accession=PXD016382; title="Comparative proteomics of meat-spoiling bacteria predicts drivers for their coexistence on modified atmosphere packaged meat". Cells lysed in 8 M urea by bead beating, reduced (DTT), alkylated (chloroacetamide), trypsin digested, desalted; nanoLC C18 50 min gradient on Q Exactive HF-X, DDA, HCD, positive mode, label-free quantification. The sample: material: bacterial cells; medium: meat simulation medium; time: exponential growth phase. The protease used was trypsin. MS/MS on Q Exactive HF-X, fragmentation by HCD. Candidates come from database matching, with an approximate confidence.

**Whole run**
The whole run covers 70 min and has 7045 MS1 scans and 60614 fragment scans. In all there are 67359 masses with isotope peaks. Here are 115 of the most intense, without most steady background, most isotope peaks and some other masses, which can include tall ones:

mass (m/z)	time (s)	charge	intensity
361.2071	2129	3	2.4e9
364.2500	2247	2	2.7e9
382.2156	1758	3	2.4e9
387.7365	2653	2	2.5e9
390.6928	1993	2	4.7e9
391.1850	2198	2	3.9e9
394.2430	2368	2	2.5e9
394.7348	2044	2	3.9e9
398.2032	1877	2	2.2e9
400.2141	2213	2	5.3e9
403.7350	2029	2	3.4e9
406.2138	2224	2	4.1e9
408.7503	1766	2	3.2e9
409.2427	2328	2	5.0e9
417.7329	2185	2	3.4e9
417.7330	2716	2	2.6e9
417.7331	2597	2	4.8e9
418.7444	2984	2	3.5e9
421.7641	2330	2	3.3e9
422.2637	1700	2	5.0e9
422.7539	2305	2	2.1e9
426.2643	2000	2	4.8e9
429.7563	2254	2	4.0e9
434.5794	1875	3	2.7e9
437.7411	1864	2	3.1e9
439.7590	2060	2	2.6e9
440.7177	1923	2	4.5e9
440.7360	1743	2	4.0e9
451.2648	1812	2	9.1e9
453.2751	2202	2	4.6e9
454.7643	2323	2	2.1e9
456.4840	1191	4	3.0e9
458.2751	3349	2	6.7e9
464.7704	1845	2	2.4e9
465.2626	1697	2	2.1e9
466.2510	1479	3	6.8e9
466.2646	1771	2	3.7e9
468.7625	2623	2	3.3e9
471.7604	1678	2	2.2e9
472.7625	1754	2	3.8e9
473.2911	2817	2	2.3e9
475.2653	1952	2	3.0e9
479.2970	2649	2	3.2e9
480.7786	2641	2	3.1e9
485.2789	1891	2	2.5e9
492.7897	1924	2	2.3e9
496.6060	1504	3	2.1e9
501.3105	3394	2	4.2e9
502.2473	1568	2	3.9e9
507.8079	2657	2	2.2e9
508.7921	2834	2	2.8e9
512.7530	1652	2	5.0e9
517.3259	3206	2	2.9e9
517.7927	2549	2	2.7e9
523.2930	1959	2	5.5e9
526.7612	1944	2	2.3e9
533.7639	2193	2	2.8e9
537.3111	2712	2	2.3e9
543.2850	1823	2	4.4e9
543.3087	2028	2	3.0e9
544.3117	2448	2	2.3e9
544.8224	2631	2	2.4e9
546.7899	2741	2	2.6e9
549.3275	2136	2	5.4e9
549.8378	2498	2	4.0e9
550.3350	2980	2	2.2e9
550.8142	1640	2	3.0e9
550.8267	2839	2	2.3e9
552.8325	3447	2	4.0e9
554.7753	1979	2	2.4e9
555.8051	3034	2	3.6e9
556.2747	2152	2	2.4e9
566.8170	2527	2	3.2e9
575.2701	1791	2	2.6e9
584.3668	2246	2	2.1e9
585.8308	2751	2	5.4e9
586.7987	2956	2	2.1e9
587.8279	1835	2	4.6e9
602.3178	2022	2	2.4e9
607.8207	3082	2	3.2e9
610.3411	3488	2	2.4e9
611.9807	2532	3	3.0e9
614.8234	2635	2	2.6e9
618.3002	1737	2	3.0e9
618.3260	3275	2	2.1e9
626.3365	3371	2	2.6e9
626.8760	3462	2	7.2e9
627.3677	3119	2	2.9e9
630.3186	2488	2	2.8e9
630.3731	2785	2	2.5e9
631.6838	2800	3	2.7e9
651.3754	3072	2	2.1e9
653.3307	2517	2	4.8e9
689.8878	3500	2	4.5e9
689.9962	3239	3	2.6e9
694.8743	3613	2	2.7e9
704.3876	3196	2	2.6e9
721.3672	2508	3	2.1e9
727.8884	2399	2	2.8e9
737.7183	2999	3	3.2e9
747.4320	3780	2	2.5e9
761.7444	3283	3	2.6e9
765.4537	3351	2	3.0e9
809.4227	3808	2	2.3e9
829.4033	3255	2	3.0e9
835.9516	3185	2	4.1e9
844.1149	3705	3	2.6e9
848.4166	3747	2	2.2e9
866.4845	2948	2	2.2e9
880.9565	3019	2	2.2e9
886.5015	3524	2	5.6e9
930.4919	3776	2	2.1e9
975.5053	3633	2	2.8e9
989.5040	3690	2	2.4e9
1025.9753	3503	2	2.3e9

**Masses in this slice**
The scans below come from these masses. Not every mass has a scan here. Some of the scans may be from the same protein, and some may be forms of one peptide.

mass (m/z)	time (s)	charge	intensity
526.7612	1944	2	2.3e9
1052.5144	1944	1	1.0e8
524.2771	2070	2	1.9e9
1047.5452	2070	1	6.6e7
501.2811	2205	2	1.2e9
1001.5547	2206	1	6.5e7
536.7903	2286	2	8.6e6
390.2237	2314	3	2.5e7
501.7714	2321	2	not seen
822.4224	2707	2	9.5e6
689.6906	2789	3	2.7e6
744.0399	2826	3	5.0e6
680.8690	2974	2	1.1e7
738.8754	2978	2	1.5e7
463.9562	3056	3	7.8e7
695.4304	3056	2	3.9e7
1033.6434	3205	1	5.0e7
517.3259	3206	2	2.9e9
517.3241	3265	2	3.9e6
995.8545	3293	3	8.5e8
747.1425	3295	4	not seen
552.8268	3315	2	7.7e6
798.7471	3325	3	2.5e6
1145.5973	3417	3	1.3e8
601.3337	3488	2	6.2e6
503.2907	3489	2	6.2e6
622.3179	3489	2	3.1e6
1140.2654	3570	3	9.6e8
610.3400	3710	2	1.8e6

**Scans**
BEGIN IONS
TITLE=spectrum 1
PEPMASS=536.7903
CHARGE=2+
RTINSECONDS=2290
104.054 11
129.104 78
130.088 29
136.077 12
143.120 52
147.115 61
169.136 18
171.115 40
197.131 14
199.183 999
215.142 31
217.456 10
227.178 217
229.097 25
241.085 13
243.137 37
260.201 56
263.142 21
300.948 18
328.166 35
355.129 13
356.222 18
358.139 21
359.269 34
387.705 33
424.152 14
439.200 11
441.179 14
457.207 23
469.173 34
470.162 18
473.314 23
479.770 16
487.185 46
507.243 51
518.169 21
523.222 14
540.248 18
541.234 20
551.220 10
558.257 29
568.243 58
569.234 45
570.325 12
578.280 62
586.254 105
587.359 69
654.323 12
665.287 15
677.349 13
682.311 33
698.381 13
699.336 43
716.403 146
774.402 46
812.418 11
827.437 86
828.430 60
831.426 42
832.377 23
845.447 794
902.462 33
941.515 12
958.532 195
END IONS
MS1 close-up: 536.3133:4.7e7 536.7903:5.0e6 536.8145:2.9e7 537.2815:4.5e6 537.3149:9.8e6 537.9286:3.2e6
Proposed sequence: GIAGPVAGMSGR, probability 0.90
Peak assignments:
* 104.054 = immonium M
* 143.120 = a2
* 171.115 = b2
* 387.705 = y8²⁺
* 507.243 = y5
* 578.280 = y6
* 677.349 = y7
* 774.402 = y8
* 831.426 = y9
* 902.462 = y10

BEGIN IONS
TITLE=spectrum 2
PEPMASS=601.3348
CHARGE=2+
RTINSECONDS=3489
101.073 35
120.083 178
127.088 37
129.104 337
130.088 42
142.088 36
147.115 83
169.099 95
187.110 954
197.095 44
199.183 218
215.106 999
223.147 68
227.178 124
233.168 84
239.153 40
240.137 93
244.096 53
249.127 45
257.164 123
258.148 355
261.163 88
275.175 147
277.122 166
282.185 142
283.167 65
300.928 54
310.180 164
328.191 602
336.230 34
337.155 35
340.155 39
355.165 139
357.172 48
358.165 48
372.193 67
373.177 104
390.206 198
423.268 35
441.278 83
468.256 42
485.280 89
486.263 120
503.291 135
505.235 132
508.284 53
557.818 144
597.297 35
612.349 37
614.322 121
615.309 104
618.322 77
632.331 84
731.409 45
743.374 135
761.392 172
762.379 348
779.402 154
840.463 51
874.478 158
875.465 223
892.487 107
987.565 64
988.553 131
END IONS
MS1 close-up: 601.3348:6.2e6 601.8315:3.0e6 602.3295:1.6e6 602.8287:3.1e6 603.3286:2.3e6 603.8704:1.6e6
Proposed sequence: no reliable match

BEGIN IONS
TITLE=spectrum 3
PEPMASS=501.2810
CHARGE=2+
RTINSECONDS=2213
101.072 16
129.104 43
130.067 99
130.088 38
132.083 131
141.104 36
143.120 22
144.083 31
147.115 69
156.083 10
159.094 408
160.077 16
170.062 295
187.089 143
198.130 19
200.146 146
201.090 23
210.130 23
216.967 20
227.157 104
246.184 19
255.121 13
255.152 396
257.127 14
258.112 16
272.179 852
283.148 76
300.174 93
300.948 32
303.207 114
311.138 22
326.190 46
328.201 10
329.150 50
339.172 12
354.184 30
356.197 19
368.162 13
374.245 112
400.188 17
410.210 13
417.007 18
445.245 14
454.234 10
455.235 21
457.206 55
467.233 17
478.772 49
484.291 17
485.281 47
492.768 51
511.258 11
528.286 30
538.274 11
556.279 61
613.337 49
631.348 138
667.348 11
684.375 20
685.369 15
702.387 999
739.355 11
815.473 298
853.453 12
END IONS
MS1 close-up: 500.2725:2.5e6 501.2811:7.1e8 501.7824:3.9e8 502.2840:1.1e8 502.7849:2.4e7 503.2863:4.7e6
Proposed sequence: WIAEQAGVK, probability 0.99
Peak assignments:
* 101.072 = immonium Q
* 129.104 = y1-H2O
* 130.088 = y1-NH3
* 147.115 = y1
* 159.094 = immonium W
* 201.090 = int(AE)
* 246.184 = y2
* 257.127 = int(QAG)
* 258.112 = int(EQ)
* 272.179 = a2
* 300.174 = b2
* 303.207 = y3
* 311.138 = int(AEQ-H2O)
* 329.150 = int(AEQ)
* 356.197 = int(QAGV)
* 374.245 = y4
* 400.188 = int(AEQA)
* 485.281 = y5-NH3
* 492.768 = prec-NH3²⁺
* 613.337 = y6-H2O
* 631.348 = y6
* 684.375 = y7-H2O
* 702.387 = y7
* 739.355 = b7-NH3
* 815.473 = y8

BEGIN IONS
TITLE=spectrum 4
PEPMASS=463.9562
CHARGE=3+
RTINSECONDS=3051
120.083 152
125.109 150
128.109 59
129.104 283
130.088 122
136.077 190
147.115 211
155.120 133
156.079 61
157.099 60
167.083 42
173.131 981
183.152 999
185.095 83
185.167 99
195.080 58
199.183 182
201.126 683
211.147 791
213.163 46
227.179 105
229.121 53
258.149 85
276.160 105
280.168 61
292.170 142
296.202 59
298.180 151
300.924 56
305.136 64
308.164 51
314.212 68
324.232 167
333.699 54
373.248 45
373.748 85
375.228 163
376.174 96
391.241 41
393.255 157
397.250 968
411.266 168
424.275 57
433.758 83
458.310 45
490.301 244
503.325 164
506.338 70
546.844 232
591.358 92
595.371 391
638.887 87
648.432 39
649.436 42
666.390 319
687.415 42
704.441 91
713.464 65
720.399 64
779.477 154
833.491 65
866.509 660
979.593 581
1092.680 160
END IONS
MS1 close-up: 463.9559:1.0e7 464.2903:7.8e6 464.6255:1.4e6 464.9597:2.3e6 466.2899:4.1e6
Proposed sequence: LSPLLSIYKVEK, probability 0.99
Peak assignments:
* 129.104 = y1-H2O
* 130.088 = y1-NH3
* 136.077 = immonium Y
* 147.115 = y1
* 157.099 = int(SP-CO)
* 167.083 = int(SP-H2O)
* 173.131 = a2
* 183.152 = int(PL-CO)
* 185.095 = int(SP)
* 199.183 = int(LL-CO)
* 201.126 = b2
* 211.147 = int(PL)
* 227.179 = int(LL)
* 229.121 = int(VE)
* 258.149 = y2-H2O
* 276.160 = y2
* 280.168 = b3-H2O
* 292.170 = int(YK)
* 296.202 = int(LLS-H2O)
* 298.180 = b3
* 314.212 = int(LLS)
* 324.232 = int(PLL)
* 333.699 = y5²⁺
* 375.228 = y3
* 391.241 = int(YKV)
* 393.255 = b4-H2O
* 397.250 = y10³⁺
* 411.266 = b4
* 433.758 = y7²⁺
* 490.301 = y8²⁺
* 503.325 = y4
* 506.338 = b5-H2O
* 546.844 = y9²⁺
* 595.371 = y10²⁺
* 638.887 = y11²⁺
* 666.390 = y5
* 687.415 = int(PLLSIY)
* 779.477 = y6
* 866.509 = y7
* 979.593 = y8
* 1092.680 = y9

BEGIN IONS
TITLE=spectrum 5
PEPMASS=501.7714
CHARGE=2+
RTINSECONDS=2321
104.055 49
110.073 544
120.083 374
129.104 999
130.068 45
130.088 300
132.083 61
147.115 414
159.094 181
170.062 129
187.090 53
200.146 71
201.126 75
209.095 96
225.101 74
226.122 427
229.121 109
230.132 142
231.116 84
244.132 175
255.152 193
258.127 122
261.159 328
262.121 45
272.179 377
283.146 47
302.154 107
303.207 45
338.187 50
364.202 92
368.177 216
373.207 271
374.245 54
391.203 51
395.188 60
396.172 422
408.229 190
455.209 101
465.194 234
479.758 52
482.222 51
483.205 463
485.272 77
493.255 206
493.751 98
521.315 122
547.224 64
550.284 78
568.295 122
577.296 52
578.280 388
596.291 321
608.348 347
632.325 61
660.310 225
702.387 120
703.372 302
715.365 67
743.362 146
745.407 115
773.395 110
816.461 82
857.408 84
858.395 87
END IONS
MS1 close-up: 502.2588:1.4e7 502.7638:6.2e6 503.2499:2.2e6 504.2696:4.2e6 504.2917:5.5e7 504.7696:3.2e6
Relative to scan 3, the neutral mass is about 0.98 Da heavier. Shared peaks include scan 3's y1, y3 and y4. Moved by the same mass: that scan's y7 to 703.372, y8 to 816.461.
Proposed sequence: WIAEQ[Deamidated]AGVK, probability 0.90
Peak assignments:
* 129.104 = y1-H2O
* 130.088 = y1-NH3
* 147.115 = y1
* 159.094 = immonium W
* 272.179 = a2
* 303.207 = y3
* 374.245 = y4
* 493.255 = prec-NH3²⁺
* 703.372 = y7
* 816.461 = y8

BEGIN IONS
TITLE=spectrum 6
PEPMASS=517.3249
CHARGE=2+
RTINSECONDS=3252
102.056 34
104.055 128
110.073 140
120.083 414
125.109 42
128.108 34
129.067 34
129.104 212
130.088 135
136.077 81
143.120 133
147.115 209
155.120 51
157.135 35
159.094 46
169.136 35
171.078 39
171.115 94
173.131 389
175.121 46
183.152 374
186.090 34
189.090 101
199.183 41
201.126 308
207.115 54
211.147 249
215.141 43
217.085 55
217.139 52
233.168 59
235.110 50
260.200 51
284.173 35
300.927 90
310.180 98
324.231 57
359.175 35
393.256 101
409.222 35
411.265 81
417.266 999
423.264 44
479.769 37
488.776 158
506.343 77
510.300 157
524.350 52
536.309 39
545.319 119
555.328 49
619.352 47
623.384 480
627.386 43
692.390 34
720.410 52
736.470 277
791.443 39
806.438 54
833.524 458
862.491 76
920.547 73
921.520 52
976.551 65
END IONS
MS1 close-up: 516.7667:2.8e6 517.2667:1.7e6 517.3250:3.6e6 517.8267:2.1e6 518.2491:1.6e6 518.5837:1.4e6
Compared with scan 4, the neutral mass is about 356.21 Da lighter. The peaks in common include that scan's b2, b4 and y1. Shifted by that mass: that scan's y5 to 310.180 (y2 here), y6 to 423.264 (y3 here), y7 to 510.300 (y4 here), y8 to 623.384 (y5 here), y9 to 736.470 (y6 here).
Proposed sequence: LSPLLSIYK, probability 0.99
Peak assignments:
* 129.104 = y1-H2O
* 130.088 = y1-NH3
* 136.077 = immonium Y
* 147.115 = y1
* 173.131 = a2
* 183.152 = int(PL-CO)
* 201.126 = b2
* 211.147 = int(PL)
* 310.180 = y2
* 324.231 = int(PLL)
* 393.256 = b4-H2O
* 411.265 = b4
* 417.266 = y7²⁺
* 423.264 = y3
* 506.343 = b5-H2O
* 510.300 = y4
* 524.350 = b5
* 623.384 = y5
* 736.470 = y6
* 833.524 = y7

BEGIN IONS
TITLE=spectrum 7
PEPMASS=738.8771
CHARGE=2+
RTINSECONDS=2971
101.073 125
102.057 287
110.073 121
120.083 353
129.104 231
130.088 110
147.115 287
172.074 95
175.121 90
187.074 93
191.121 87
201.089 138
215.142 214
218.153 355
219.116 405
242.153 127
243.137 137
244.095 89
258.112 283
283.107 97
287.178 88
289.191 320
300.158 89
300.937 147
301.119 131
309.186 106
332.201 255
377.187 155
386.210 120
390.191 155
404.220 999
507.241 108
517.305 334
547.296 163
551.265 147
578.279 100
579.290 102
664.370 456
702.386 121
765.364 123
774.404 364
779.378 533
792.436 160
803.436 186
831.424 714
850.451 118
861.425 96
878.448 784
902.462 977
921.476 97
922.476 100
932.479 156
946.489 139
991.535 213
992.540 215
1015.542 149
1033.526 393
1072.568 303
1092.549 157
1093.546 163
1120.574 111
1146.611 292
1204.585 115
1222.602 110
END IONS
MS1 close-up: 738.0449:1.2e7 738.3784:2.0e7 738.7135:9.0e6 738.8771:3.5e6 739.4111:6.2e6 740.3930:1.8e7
Relative to scan 1, the neutral mass is about 404.17 Da heavier. Recurring here: that scan's y5, y6, y8, y9 and y10.
Proposed sequence: AEGFGIAGPVAGMSGR, probability 0.99
Peak assignments:
* 102.057 = immonium E
* 120.083 = immonium F
* 175.121 = y1
* 201.089 = b2
* 242.153 = int(GIA)
* 258.112 = b3
* 507.241 = y5
* 578.279 = y6
* 774.404 = y8
* 831.424 = y9
* 902.462 = y10
* 1015.542 = y11
* 1072.568 = y12

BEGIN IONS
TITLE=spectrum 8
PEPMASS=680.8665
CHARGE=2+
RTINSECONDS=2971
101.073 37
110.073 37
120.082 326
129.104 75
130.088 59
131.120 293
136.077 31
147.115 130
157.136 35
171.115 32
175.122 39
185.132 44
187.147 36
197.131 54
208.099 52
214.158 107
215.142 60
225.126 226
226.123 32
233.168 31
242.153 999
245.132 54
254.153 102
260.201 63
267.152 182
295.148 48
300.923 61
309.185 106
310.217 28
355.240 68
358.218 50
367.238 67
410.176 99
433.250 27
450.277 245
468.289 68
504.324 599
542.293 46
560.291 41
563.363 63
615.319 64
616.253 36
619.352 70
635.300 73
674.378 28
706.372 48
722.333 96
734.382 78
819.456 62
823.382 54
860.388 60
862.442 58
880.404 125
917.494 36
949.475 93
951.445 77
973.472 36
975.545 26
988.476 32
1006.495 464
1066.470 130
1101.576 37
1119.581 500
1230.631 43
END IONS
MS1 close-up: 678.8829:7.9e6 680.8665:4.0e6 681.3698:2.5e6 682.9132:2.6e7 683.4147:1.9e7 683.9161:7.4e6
Proposed sequence: IQIGSQDDPFIK, probability 0.99
Peak assignments:
* 101.073 = immonium Q
* 120.082 = immonium F
* 129.104 = y1-H2O
* 130.088 = y1-NH3
* 147.115 = y1
* 171.115 = int(IG)
* 214.158 = a2
* 225.126 = b2-NH3
* 242.153 = b2
* 245.132 = int(PF)
* 260.201 = y2
* 355.240 = b3
* 358.218 = int(PFI)
* 504.324 = y4
* 560.291 = y10²⁺
* 615.319 = y11-H2O²⁺
* 619.352 = y5
* 734.382 = y6
* 862.442 = y7
* 949.475 = y8
* 1006.495 = y9
* 1101.576 = y10-H2O
* 1119.581 = y10

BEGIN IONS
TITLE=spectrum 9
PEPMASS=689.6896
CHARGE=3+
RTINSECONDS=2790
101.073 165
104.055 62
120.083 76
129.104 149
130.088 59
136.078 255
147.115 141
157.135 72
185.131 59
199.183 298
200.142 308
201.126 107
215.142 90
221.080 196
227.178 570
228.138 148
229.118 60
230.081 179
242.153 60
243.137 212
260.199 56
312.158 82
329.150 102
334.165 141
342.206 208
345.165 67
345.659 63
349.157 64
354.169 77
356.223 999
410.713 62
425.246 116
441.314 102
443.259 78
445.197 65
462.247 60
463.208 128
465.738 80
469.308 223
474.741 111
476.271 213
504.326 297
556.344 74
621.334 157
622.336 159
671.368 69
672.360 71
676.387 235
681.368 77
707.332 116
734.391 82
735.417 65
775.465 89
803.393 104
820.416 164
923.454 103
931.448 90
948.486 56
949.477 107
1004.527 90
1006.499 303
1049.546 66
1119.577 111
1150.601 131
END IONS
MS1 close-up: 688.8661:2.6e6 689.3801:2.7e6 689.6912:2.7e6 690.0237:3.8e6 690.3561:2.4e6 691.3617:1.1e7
Against scan 8, this peptide measures about 706.33 Da heavier. The peaks in common include scan 8's y1, y2, y4, y6, y8, y9 and y10. Shifted by that mass: that scan's b2 to 948.486 (b10 here).
Proposed sequence: QGAGHNAAIQIGSQDDPFIK, probability 0.90
Peak assignments:
* 101.073 = a1
* 120.083 = immonium F
* 129.104 = y1-H2O
* 130.088 = y1-NH3
* 147.115 = y1
* 260.199 = y2
* 345.165 = b8-H2O²⁺
* 345.659 = b8-NH3²⁺
* 354.169 = b8²⁺
* 410.713 = b9²⁺
* 465.738 = b10-H2O²⁺
* 474.741 = b10²⁺
* 504.326 = y4
* 672.360 = y12-NH3²⁺
* 707.332 = b8
* 734.391 = y6
* 803.393 = b9-NH3
* 820.416 = b9
* 931.448 = b10-NH3
* 948.486 = b10
* 949.477 = y8
* 1006.499 = y9
* 1119.577 = y10

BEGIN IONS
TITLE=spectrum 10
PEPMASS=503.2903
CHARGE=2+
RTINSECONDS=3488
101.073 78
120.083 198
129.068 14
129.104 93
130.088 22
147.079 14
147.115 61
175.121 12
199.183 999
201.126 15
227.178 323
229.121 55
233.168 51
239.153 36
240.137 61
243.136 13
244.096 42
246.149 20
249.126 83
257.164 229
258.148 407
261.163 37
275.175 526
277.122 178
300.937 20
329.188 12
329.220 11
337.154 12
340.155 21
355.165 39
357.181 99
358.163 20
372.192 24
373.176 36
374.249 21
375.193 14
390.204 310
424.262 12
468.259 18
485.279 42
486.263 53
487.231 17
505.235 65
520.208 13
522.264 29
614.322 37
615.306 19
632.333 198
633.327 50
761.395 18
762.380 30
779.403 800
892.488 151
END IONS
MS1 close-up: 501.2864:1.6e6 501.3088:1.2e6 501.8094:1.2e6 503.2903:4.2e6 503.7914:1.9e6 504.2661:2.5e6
Proposed sequence: LLFELDQK, probability 0.99
Peak assignments:
* 101.073 = immonium Q
* 120.083 = immonium F
* 129.104 = y1-H2O
* 130.088 = y1-NH3
* 147.115 = y1
* 199.183 = a2
* 201.126 = int(LD-CO)
* 227.178 = b2
* 229.121 = int(LD)
* 233.168 = int(LF-CO)
* 243.136 = int(EL)
* 244.096 = int(DQ)
* 249.126 = int(FE-CO)
* 257.164 = y2-H2O
* 258.148 = y2-NH3
* 261.163 = int(LF)
* 275.175 = y2
* 277.122 = int(FE)
* 340.155 = int(ELD-H2O)
* 357.181 = int(LDQ)
* 358.163 = int(ELD)
* 372.192 = y3-H2O
* 373.176 = y3-NH3
* 374.249 = b3
* 390.204 = y3
* 485.279 = b4-H2O
* 486.263 = y4-NH3
* 505.235 = int(FELD)
* 614.322 = y5-H2O
* 615.306 = y5-NH3
* 632.333 = y5
* 761.395 = y6-H2O
* 762.380 = y6-NH3
* 779.403 = y6
* 892.488 = y7

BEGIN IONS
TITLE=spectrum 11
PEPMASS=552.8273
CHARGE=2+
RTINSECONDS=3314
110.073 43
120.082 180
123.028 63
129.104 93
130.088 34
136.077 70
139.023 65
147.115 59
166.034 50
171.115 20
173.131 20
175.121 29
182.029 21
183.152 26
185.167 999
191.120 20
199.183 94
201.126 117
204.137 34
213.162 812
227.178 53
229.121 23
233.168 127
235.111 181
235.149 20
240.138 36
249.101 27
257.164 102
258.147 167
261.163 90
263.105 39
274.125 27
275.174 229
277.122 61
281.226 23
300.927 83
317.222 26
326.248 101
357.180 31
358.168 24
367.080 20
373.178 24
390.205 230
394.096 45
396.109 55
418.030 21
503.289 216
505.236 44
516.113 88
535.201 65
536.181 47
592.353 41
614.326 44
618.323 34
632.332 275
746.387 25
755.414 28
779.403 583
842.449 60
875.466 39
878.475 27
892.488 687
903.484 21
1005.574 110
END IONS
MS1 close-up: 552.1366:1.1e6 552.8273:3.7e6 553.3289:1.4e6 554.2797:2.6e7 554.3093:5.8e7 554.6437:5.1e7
Relative to scan 10, this peptide measures about 99.07 Da heavier. Shared peaks include that scan's y1, y2, y3, y5, y6 and y7. Moved by the same mass: scan 10's b2 to 326.248 (b3 here).
Proposed sequence: VLLFELDQK, probability 0.99
Peak assignments:
* 120.082 = immonium F
* 129.104 = y1-H2O
* 130.088 = y1-NH3
* 147.115 = y1
* 185.167 = a2
* 199.183 = int(LL-CO)
* 201.126 = int(LD-CO)
* 213.162 = b2
* 227.178 = int(LL)
* 229.121 = int(LD)
* 233.168 = int(LF-CO)
* 257.164 = y2-H2O
* 258.147 = y2-NH3
* 261.163 = int(LF)
* 275.174 = y2
* 277.122 = int(FE)
* 326.248 = b3
* 357.180 = int(LDQ)
* 358.168 = int(ELD)
* 373.178 = y3-NH3
* 390.205 = y3
* 503.289 = y4
* 505.236 = int(FELD)
* 614.326 = y5-H2O
* 632.332 = y5
* 779.403 = y6
* 875.466 = y7-NH3
* 892.488 = y7
* 1005.574 = y8

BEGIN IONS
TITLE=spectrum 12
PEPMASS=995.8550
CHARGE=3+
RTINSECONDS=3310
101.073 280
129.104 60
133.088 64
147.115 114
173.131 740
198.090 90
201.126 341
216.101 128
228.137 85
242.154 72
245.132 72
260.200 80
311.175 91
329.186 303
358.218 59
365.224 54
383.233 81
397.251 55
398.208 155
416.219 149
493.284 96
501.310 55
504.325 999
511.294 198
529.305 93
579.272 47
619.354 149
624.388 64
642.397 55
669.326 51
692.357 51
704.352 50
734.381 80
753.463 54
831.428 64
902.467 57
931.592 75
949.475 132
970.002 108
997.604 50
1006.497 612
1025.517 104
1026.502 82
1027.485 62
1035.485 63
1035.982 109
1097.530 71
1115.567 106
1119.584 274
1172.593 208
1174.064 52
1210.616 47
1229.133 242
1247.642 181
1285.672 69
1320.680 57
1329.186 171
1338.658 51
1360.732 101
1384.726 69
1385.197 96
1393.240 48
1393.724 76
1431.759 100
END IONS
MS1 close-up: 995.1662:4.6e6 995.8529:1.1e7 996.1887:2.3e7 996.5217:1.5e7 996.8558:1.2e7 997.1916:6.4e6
Relative to scan 9, this peptide measures about 918.50 Da heavier. Shared peaks include scan 9's y1, y2, y4, y6, y8, y9 and y10.
Proposed sequence: TVQSLLNYQGAGHNAAIQIGSQDDPFIK, probability 0.99
Peak assignments:
* 101.073 = immonium Q
* 129.104 = y1-H2O
* 147.115 = y1
* 173.131 = a2
* 198.090 = int(QS-H2O)
* 201.126 = b2
* 216.101 = int(QS)
* 228.137 = int(VQ)
* 242.154 = int(IQ)
* 245.132 = int(PF)
* 260.200 = y2
* 311.175 = b3-H2O
* 329.186 = b3
* 358.218 = int(PFI)
* 398.208 = b4-H2O
* 416.219 = b4
* 501.310 = a5
* 504.325 = y4
* 511.294 = b5-H2O
* 529.305 = b5
* 619.354 = y5
* 642.397 = b6
* 734.381 = y6
* 902.467 = b8-NH3
* 949.475 = y8
* 970.002 = y19²⁺
* 1006.497 = y9
* 1025.517 = y20-NH3²⁺
* 1115.567 = y21²⁺
* 1119.584 = y10
* 1172.593 = y22²⁺
* 1229.133 = y23²⁺
* 1247.642 = y11
* 1285.672 = y24²⁺
* 1320.680 = y25-NH3²⁺
* 1329.186 = y25²⁺
* 1360.732 = y12
* 1431.759 = y13

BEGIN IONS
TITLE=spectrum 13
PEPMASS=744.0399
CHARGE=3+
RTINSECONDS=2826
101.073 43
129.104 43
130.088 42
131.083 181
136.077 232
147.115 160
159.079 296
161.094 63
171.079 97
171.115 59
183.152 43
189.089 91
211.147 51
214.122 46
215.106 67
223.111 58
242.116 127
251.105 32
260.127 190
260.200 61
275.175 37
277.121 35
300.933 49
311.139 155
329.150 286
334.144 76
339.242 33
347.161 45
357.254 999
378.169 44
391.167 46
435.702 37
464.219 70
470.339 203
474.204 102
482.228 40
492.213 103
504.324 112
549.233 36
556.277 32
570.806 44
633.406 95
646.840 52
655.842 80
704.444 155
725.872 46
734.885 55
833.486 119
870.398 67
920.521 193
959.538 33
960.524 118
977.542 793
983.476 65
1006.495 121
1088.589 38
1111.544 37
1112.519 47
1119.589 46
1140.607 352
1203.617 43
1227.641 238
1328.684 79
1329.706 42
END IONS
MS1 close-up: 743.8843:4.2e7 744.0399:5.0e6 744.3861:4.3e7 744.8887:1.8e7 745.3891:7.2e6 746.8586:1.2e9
Relative to scan 9, this peptide measures about 163.05 Da heavier. Recurring here: scan 9's y1, y2, y4, y9 and y10. Moved by the same mass, divided by the ion's charge: scan 9's b8 to 870.398 (b9 here), b8²⁺ to 435.702 (b9²⁺ here), b9 to 983.476 (b10 here), b10 to 1111.544 (b11 here), b10²⁺ to 556.277 (b11²⁺ here).
Proposed sequence: YQGAGHNAAIQIGSQDDPFIK, probability 0.80
Peak assignments:
* 101.073 = immonium Q
* 129.104 = y1-H2O
* 130.088 = y1-NH3
* 136.077 = immonium Y
* 147.115 = y1
* 260.200 = y2
* 435.702 = b9²⁺
* 504.324 = y4
* 556.277 = b11²⁺
* 870.398 = b9
* 983.476 = b10
* 1006.495 = y9
* 1111.544 = b11
* 1119.589 = y10

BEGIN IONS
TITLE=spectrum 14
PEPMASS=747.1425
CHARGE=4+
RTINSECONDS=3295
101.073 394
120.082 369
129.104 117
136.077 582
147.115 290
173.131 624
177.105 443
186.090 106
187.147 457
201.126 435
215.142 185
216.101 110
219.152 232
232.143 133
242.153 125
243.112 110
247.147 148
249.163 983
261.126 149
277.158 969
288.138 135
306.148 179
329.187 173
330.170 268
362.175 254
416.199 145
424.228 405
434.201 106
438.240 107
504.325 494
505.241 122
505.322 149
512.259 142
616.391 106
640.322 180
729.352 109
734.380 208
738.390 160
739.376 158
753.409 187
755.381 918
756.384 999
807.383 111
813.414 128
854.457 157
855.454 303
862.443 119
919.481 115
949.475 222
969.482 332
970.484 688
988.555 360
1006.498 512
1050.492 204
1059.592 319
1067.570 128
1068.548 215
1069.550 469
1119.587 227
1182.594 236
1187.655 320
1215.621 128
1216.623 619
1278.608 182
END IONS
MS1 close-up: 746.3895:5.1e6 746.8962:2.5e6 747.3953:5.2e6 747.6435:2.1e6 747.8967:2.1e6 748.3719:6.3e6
The same neutral mass as scan 12, in a different charge state and at about the same time. Recurring here: scan 12's b2, b3, y1, y4, y6, y8, y9 and y10.
Proposed sequence: TVQSLLNYQGAGHNAAIQIGSQDDPFIK, probability 0.90
Peak assignments:
* 101.073 = immonium Q
* 120.082 = immonium F
* 129.104 = y1-H2O
* 136.077 = immonium Y
* 147.115 = y1
* 173.131 = a2
* 186.090 = int(GAG)
* 201.126 = b2
* 329.187 = b3
* 504.325 = y4
* 734.380 = y6
* 813.414 = b16²⁺
* 862.443 = y7
* 949.475 = y8
* 1006.498 = y9
* 1119.587 = y10
* 1215.621 = b12-NH3
Probable co-eluting peptide: LYFVDVPGYGYAK (2+), giving b2 277.158, b3 424.228, y4 438.240, y7 755.381, y8 854.457, y9 969.482, y10 1068.548

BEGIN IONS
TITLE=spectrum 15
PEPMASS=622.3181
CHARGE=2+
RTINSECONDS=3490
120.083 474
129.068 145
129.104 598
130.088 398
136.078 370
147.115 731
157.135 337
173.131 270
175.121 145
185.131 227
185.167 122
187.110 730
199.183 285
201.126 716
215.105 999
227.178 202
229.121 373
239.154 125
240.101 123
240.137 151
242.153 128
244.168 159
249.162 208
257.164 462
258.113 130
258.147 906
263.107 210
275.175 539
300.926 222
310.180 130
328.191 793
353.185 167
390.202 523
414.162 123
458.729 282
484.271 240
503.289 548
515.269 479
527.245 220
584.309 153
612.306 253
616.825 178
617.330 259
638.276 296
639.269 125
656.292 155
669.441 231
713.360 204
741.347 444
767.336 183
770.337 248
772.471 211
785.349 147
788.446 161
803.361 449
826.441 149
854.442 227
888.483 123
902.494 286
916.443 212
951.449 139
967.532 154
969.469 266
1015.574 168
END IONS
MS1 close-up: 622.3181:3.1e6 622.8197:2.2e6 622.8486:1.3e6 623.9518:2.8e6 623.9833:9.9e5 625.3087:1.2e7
Relative to scan 11, the neutral mass is about 138.98 Da heavier. The peaks in common include that scan's y1, y2, y3 and y4.
Proposed sequence: DVLLFELDQK and an aluminium ion in place of three protons (+23.958 Da), position not fixed by the fragments, probability 0.90
Peak assignments:
* 120.083 = immonium F
* 129.104 = y1-H2O
* 130.088 = y1-NH3
* 147.115 = y1
* 187.110 = a2
* 199.183 = int(LL-CO)
* 201.126 = int(LD-CO)
* 215.105 = b2
* 227.178 = int(LL)
* 229.121 = int(LD)
* 257.164 = y2-H2O
* 258.147 = y2-NH3
* 275.175 = y2
* 310.180 = b3-H2O
* 328.191 = b3
* 390.202 = y3
* 458.729 = y7²⁺
* 503.289 = y4
* 515.269 = y8²⁺
* 638.276 = y5-H2O
* 639.269 = y5-NH3
* 656.292 = y5
* 741.347 = b6
* 785.349 = y6-H2O
* 803.361 = y6
* 826.441 = a7
* 854.442 = b7
* 916.443 = y7
* 951.449 = b8-H2O
* 969.469 = b8

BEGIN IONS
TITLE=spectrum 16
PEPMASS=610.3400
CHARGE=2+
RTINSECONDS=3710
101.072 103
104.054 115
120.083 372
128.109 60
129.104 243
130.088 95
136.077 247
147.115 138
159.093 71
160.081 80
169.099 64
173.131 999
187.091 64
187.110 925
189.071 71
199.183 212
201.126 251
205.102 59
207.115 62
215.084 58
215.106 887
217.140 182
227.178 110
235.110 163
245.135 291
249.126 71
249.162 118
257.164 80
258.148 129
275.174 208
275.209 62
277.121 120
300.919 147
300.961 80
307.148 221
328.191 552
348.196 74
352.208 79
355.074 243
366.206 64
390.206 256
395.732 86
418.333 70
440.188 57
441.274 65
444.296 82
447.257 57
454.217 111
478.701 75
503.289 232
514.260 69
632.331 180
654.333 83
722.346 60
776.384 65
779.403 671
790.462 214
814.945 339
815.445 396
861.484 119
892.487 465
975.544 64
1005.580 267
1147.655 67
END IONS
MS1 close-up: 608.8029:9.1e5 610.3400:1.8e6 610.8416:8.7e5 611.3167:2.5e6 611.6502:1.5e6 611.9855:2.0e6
Relative to scan 15, this peptide measures about 23.96 Da lighter. Shared peaks include that scan's b2, b3, y1, y2, y3 and y4. Moved by the same mass: scan 15's y5 to 632.331, y6 to 779.403, y7 to 892.487.
Proposed sequence: DVLLFELDQK, probability 0.99
Peak assignments:
* 101.072 = immonium Q
* 120.083 = immonium F
* 129.104 = y1-H2O
* 130.088 = y1-NH3
* 147.115 = y1
* 187.110 = a2
* 199.183 = int(LL-CO)
* 215.106 = b2
* 227.178 = int(LL)
* 249.126 = int(FE-CO)
* 257.164 = y2-H2O
* 258.148 = y2-NH3
* 275.174 = y2
* 277.121 = int(FE)
* 328.191 = b3
* 390.206 = y3
* 441.274 = b4
* 503.289 = y4
* 632.331 = y5
* 779.403 = y6
* 892.487 = y7
* 1005.580 = y8

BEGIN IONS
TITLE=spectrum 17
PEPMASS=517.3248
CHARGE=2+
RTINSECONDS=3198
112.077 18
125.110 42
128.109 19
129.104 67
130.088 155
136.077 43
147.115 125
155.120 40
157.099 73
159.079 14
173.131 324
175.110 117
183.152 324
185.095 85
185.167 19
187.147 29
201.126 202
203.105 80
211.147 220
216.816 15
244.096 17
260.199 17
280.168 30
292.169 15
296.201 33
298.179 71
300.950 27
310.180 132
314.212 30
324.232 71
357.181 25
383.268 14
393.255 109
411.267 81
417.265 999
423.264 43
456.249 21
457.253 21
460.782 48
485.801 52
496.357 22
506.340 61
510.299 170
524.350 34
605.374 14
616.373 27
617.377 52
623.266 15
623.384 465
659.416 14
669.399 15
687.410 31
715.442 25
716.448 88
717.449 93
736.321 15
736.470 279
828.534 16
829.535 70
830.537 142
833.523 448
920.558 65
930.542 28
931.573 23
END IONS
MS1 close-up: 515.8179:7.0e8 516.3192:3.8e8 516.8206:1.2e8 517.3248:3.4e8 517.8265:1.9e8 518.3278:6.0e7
Same precursor as scan 6. The peaks in common include that scan's y1, y2, y3, y4, y5, y6, y7 and y7²⁺.
Proposed sequence: LSPLLSIYK, probability 0.99
Peak assignments:
* 129.104 = y1-H2O
* 130.088 = y1-NH3
* 136.077 = immonium Y
* 147.115 = y1
* 157.099 = int(SP-CO)
* 173.131 = a2
* 183.152 = int(PL-CO)
* 185.095 = int(SP)
* 201.126 = b2
* 211.147 = int(PL)
* 280.168 = b3-H2O
* 292.169 = y2-H2O
* 296.201 = int(LLS-H2O)
* 298.179 = b3
* 310.180 = y2
* 314.212 = int(LLS)
* 324.232 = int(PLL)
* 383.268 = a4
* 393.255 = b4-H2O
* 411.267 = b4
* 417.265 = y7²⁺
* 423.264 = y3
* 460.782 = y8²⁺
* 496.357 = a5
* 506.340 = b5-H2O
* 510.299 = y4
* 524.350 = b5
* 605.374 = y5-H2O
* 623.384 = y5
* 736.470 = y6
* 833.523 = y7
* 920.558 = y8

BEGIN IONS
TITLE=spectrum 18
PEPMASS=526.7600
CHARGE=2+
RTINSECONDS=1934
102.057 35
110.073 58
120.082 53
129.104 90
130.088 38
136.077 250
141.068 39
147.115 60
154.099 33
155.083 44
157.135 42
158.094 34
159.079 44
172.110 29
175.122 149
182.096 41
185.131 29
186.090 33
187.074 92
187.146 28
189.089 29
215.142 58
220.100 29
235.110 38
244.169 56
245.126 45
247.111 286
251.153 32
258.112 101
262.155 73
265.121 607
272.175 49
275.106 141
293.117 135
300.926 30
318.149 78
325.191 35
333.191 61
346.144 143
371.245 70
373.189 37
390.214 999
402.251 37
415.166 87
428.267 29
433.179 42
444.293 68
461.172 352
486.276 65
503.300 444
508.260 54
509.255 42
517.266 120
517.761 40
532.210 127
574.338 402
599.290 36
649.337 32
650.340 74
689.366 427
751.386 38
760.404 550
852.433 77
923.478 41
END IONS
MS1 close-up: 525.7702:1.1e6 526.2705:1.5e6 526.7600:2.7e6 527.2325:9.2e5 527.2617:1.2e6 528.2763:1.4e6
Proposed sequence: EYADAIGASR, probability 0.99
Peak assignments:
* 102.057 = a1
* 136.077 = immonium Y
* 141.068 = int(AS-H2O)
* 157.135 = int(AI-CO)
* 158.094 = y1-NH3
* 159.079 = int(AS)
* 175.122 = y1
* 185.131 = int(AI)
* 187.074 = int(AD)
* 235.110 = int(YA)
* 245.126 = y2-NH3
* 258.112 = int(ADA)
* 262.155 = y2
* 265.121 = a2
* 275.106 = b2-H2O
* 293.117 = b2
* 333.191 = y3
* 346.144 = b3-H2O
* 373.189 = y4-NH3
* 390.214 = y4
* 461.172 = b4-H2O
* 486.276 = y5-NH3
* 503.300 = y5
* 532.210 = b5-H2O
* 574.338 = y6
* 689.366 = y7
* 760.404 = y8
* 923.478 = y9

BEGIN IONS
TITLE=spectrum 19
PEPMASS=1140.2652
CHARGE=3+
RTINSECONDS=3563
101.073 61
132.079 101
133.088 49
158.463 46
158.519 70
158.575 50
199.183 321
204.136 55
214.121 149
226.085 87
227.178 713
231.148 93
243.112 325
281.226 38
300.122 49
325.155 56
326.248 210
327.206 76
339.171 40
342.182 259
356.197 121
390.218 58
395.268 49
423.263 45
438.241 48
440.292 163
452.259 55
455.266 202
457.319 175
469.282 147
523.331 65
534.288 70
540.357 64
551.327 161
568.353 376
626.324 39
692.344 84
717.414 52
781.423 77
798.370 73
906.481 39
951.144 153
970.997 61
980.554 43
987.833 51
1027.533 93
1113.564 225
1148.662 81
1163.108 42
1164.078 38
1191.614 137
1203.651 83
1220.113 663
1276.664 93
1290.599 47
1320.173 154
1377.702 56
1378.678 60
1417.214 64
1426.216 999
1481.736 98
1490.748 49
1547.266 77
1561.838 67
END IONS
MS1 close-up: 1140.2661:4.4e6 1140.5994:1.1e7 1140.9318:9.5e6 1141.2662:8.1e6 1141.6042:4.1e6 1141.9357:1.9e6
Proposed sequence: ILVNQPDSIGGVGDIYTDAMRPSLTLGTGSWGK, probability 0.99
Peak assignments:
* 101.073 = immonium Q
* 199.183 = a2
* 204.136 = y2
* 214.121 = int(VN)
* 227.178 = b2
* 243.112 = int(NQ)
* 300.122 = int(PDS)
* 326.248 = b3
* 327.206 = int(LVN)
* 342.182 = int(VNQ)
* 390.218 = y3
* 423.263 = b4-NH3
* 440.292 = b4
* 455.266 = int(LVNQ)
* 540.357 = a5
* 551.327 = b5-NH3
* 568.353 = b5
* 692.344 = y7
* 781.423 = y15²⁺
* 906.481 = y9
* 970.997 = y18²⁺
* 980.554 = b9
* 1027.533 = y19²⁺
* 1113.564 = y21²⁺
* 1163.108 = y22²⁺
* 1191.614 = y23²⁺
* 1203.651 = y12
* 1220.113 = y24²⁺
* 1276.664 = y25²⁺
* 1320.173 = y26²⁺
* 1377.702 = y27²⁺
* 1417.214 = y28-H2O²⁺
* 1426.216 = y28²⁺
* 1481.736 = y29-NH3²⁺
* 1547.266 = y30²⁺
* 1561.838 = y15

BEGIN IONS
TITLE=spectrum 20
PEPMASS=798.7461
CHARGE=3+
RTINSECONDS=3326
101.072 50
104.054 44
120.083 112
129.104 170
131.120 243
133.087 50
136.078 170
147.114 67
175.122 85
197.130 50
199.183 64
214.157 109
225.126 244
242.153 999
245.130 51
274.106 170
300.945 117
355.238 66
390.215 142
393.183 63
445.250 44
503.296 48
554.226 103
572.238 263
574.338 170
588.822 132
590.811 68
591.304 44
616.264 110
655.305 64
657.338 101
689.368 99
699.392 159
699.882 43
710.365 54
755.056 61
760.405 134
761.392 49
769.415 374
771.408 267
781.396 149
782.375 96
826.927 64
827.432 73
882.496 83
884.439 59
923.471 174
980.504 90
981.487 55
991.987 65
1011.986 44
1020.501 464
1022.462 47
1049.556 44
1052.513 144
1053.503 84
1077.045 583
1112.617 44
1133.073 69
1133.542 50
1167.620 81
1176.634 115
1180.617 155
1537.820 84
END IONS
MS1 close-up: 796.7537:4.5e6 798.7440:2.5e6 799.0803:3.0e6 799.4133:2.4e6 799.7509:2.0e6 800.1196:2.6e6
Relative to scan 8, this peptide measures about 1033.50 Da heavier. The peaks in common include scan 8's b2 and b3. Moved by the same mass, divided by the ion's charge: that scan's y1 to 1180.617 (y11 here), y4 to 1537.820 (y14 here), y10²⁺ to 1077.045 (y20²⁺ here).
Proposed sequence: IQIGSQDDPFIKEYADAIGASR, probability 0.99
Peak assignments:
* 101.072 = immonium Q
* 120.083 = immonium F
* 136.078 = immonium Y
* 175.122 = y1
* 214.157 = a2
* 225.126 = b2-NH3
* 242.153 = b2
* 245.130 = y2-NH3
* 355.238 = b3
* 390.215 = y4
* 503.296 = y5
* 574.338 = y6
* 590.811 = y11²⁺
* 689.368 = y7
* 760.405 = y8
* 769.415 = y14²⁺
* 826.927 = y15²⁺
* 827.432 = y15²⁺ iso1
* 884.439 = y16²⁺
* 923.471 = y9
* 991.987 = y18²⁺
* 1011.986 = y19-NH3²⁺
* 1020.501 = y19²⁺
* 1052.513 = y10
* 1077.045 = y20²⁺
* 1180.617 = y11
* 1537.820 = y14

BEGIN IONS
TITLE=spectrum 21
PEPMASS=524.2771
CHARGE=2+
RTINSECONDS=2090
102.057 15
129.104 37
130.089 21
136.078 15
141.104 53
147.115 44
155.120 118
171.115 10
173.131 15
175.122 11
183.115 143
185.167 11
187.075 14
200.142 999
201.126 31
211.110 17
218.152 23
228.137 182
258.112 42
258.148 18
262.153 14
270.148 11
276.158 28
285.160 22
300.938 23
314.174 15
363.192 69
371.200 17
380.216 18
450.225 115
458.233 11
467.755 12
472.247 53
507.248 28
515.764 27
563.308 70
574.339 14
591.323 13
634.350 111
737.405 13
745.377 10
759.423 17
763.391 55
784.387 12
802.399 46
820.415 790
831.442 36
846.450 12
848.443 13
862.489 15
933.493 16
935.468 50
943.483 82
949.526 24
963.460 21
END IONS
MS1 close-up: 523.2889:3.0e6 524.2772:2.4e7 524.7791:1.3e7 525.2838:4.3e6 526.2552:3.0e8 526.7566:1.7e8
Proposed sequence: NIGEALSSEK, probability 0.99
Peak assignments:
* 102.057 = immonium E
* 129.104 = y1-H2O
* 130.089 = y1-NH3
* 147.115 = y1
* 171.115 = int(IG)
* 173.131 = int(LS-CO)
* 183.115 = int(LS-H2O)
* 187.075 = int(GE)
* 200.142 = a2
* 201.126 = int(LS)
* 211.110 = b2-NH3
* 228.137 = b2
* 258.112 = int(GEA)
* 258.148 = y2-H2O
* 276.158 = y2
* 285.160 = b3
* 314.174 = int(EAL)
* 363.192 = y3
* 371.200 = int(IGEA)
* 450.225 = y4
* 515.764 = prec-NH3²⁺
* 563.308 = y5
* 634.350 = y6
* 745.377 = y7-H2O
* 763.391 = y7
* 802.399 = y8-H2O
* 820.415 = y8
* 933.493 = y9

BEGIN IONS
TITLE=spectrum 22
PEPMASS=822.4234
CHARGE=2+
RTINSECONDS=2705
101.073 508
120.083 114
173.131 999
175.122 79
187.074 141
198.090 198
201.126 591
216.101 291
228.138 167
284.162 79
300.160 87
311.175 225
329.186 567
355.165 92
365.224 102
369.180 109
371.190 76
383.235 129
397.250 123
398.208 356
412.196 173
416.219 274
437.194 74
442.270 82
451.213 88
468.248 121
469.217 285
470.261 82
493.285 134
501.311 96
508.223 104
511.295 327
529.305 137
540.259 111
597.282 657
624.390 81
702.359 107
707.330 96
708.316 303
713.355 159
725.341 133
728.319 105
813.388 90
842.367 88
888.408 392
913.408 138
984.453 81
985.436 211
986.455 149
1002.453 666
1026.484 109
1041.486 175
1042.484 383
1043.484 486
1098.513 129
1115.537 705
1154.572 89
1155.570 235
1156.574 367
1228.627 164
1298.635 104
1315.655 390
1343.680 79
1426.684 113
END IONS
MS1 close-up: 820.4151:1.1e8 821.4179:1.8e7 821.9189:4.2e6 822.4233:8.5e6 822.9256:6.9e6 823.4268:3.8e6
Relative to scan 12, this peptide measures about 1341.71 Da lighter. Shared peaks include that scan's b2, b3, b4 and b5.
Proposed sequence: TVQSLLNYQGAGHNAA, probability 0.99
Peak assignments:
* 101.073 = immonium Q
* 173.131 = a2
* 198.090 = int(QS-H2O)
* 201.126 = b2
* 216.101 = int(QS)
* 228.138 = int(VQ)
* 311.175 = b3-H2O
* 329.186 = b3
* 398.208 = b4-H2O
* 412.196 = y4
* 416.219 = b4
* 442.270 = int(QSLL)
* 469.217 = y5
* 501.311 = a5
* 511.295 = b5-H2O
* 529.305 = b5
* 540.259 = y6
* 597.282 = y7
* 708.316 = y8-NH3
* 713.355 = y14-H2O²⁺
* 725.341 = y8
* 888.408 = y9
* 1002.453 = y10
* 1098.513 = y11-NH3
* 1115.537 = y11
* 1228.627 = y12
* 1298.635 = y13-NH3
* 1315.655 = y13
* 1426.684 = y14-NH3

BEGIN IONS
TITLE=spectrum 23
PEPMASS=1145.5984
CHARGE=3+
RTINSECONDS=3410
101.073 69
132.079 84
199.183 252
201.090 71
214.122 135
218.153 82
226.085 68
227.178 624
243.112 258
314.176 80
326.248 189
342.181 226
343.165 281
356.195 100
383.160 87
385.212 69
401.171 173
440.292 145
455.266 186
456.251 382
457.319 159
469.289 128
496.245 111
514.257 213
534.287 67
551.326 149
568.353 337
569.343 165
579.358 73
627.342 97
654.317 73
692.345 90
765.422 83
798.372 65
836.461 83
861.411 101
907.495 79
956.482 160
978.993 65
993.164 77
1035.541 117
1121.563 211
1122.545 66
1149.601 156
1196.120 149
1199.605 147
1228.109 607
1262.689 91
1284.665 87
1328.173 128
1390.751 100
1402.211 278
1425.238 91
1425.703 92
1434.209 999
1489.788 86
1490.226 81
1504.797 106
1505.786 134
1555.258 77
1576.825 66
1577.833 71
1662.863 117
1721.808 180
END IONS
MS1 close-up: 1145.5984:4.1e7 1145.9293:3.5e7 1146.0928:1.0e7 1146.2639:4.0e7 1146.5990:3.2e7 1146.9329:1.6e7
Against scan 19, the neutral mass is about 16.00 Da heavier. Shared peaks include that scan's b2, b3, b4, b5 and y7. Moved by the same mass, divided by the ion's charge: that scan's y15 to 1577.833, y18²⁺ to 978.993, y19²⁺ to 1035.541, y21²⁺ to 1121.563, y23²⁺ to 1199.605.
Proposed sequence: ILVNQPDSIGGVGDIYTDAM[Oxidation]RPSLTLGTGSWGK, probability 0.90
Peak assignments:
* 101.073 = immonium Q
* 199.183 = a2
* 214.122 = int(VN)
* 227.178 = b2
* 243.112 = int(NQ)
* 326.248 = b3
* 342.181 = int(VNQ)
* 385.212 = int(VGDI)
* 440.292 = b4
* 455.266 = int(LVNQ)
* 551.326 = b5-NH3
* 568.353 = b5
* 692.345 = y7
* 978.993 = y18²⁺
* 1035.541 = y19²⁺
* 1121.563 = y21²⁺
* 1196.120 = y24-CH4SO²⁺
* 1199.605 = y23²⁺
* 1228.109 = y24²⁺
* 1284.665 = y25²⁺
* 1328.173 = y26²⁺
* 1402.211 = y28-CH4SO²⁺
* 1425.703 = y28-NH3²⁺
* 1434.209 = y28²⁺
* 1555.258 = y30²⁺
* 1577.833 = y15
Probable co-eluting peptide: EAAEILSANGAINQAAADTFIAK (2+), giving b2 201.090, y2 218.153, b4 401.171, b5 514.257, y5 579.358, b6 627.342, y7 765.422, y8 836.461, y9 907.495, b10 956.482, y11 1149.601, y12 1262.689, y14 1390.751, y15 1504.797, y17 1662.863

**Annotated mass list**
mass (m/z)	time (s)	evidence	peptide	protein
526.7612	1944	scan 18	EYADAIGASR	adhE
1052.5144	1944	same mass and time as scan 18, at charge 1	EYADAIGASR	adhE
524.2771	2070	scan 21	NIGEALSSEK	adhE
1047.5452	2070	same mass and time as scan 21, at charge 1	NIGEALSSEK	adhE
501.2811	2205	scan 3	WIAEQAGVK	adhE
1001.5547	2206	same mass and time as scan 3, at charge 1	WIAEQAGVK	adhE
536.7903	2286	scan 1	GIAGPVAGMSGR	adhE
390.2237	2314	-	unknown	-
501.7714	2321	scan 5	WIAEQ[Deamidated]AGVK	adhE
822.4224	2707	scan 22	TVQSLLNYQGAGHNAA	adhE
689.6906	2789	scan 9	QGAGHNAAIQIGSQDDPFIK	adhE
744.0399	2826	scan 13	YQGAGHNAAIQIGSQDDPFIK (uncertain)	adhE, if the peptide is right
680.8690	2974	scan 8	IQIGSQDDPFIK	adhE
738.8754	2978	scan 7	AEGFGIAGPVAGMSGR	adhE
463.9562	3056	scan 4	LSPLLSIYKVEK	adhE
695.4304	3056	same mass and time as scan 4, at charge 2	LSPLLSIYKVEK	adhE
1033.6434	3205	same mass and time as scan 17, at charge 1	LSPLLSIYK	adhE
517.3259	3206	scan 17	LSPLLSIYK	adhE
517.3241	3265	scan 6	LSPLLSIYK	adhE
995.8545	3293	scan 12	TVQSLLNYQGAGHNAAIQIGSQDDPFIK	adhE
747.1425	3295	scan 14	TVQSLLNYQGAGHNAAIQIGSQDDPFIK	adhE
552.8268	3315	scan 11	VLLFELDQK	adhE
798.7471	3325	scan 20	IQIGSQDDPFIKEYADAIGASR	adhE
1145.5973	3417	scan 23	ILVNQPDSIGGVGDIYTDAM[Oxidation]RPSLTLGTGSWGK	adhE
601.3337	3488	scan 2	unknown	-
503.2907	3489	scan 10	LLFELDQK	adhE
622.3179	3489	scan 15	DVLLFELDQK and an aluminium ion in place of three protons (+23.958 Da), position not fixed by the fragments	adhE
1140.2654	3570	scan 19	ILVNQPDSIGGVGDIYTDAMRPSLTLGTGSWGK	adhE
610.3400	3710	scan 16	DVLLFELDQK	adhE

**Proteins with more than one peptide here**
- Scans 1, 3, 4, 5, 6, 7, 8, 9, 10, 11, 12, 14, 15, 16, 17, 18, 19, 20, 21, 22 and 23: 16 peptides of Aldehyde-alcohol dehydrogenase (adhE, A0A9Q3SXY5). These scans cover residues 312-336, 342-373 and 380-450 of its 900 residues. Scan 13 may belong here too.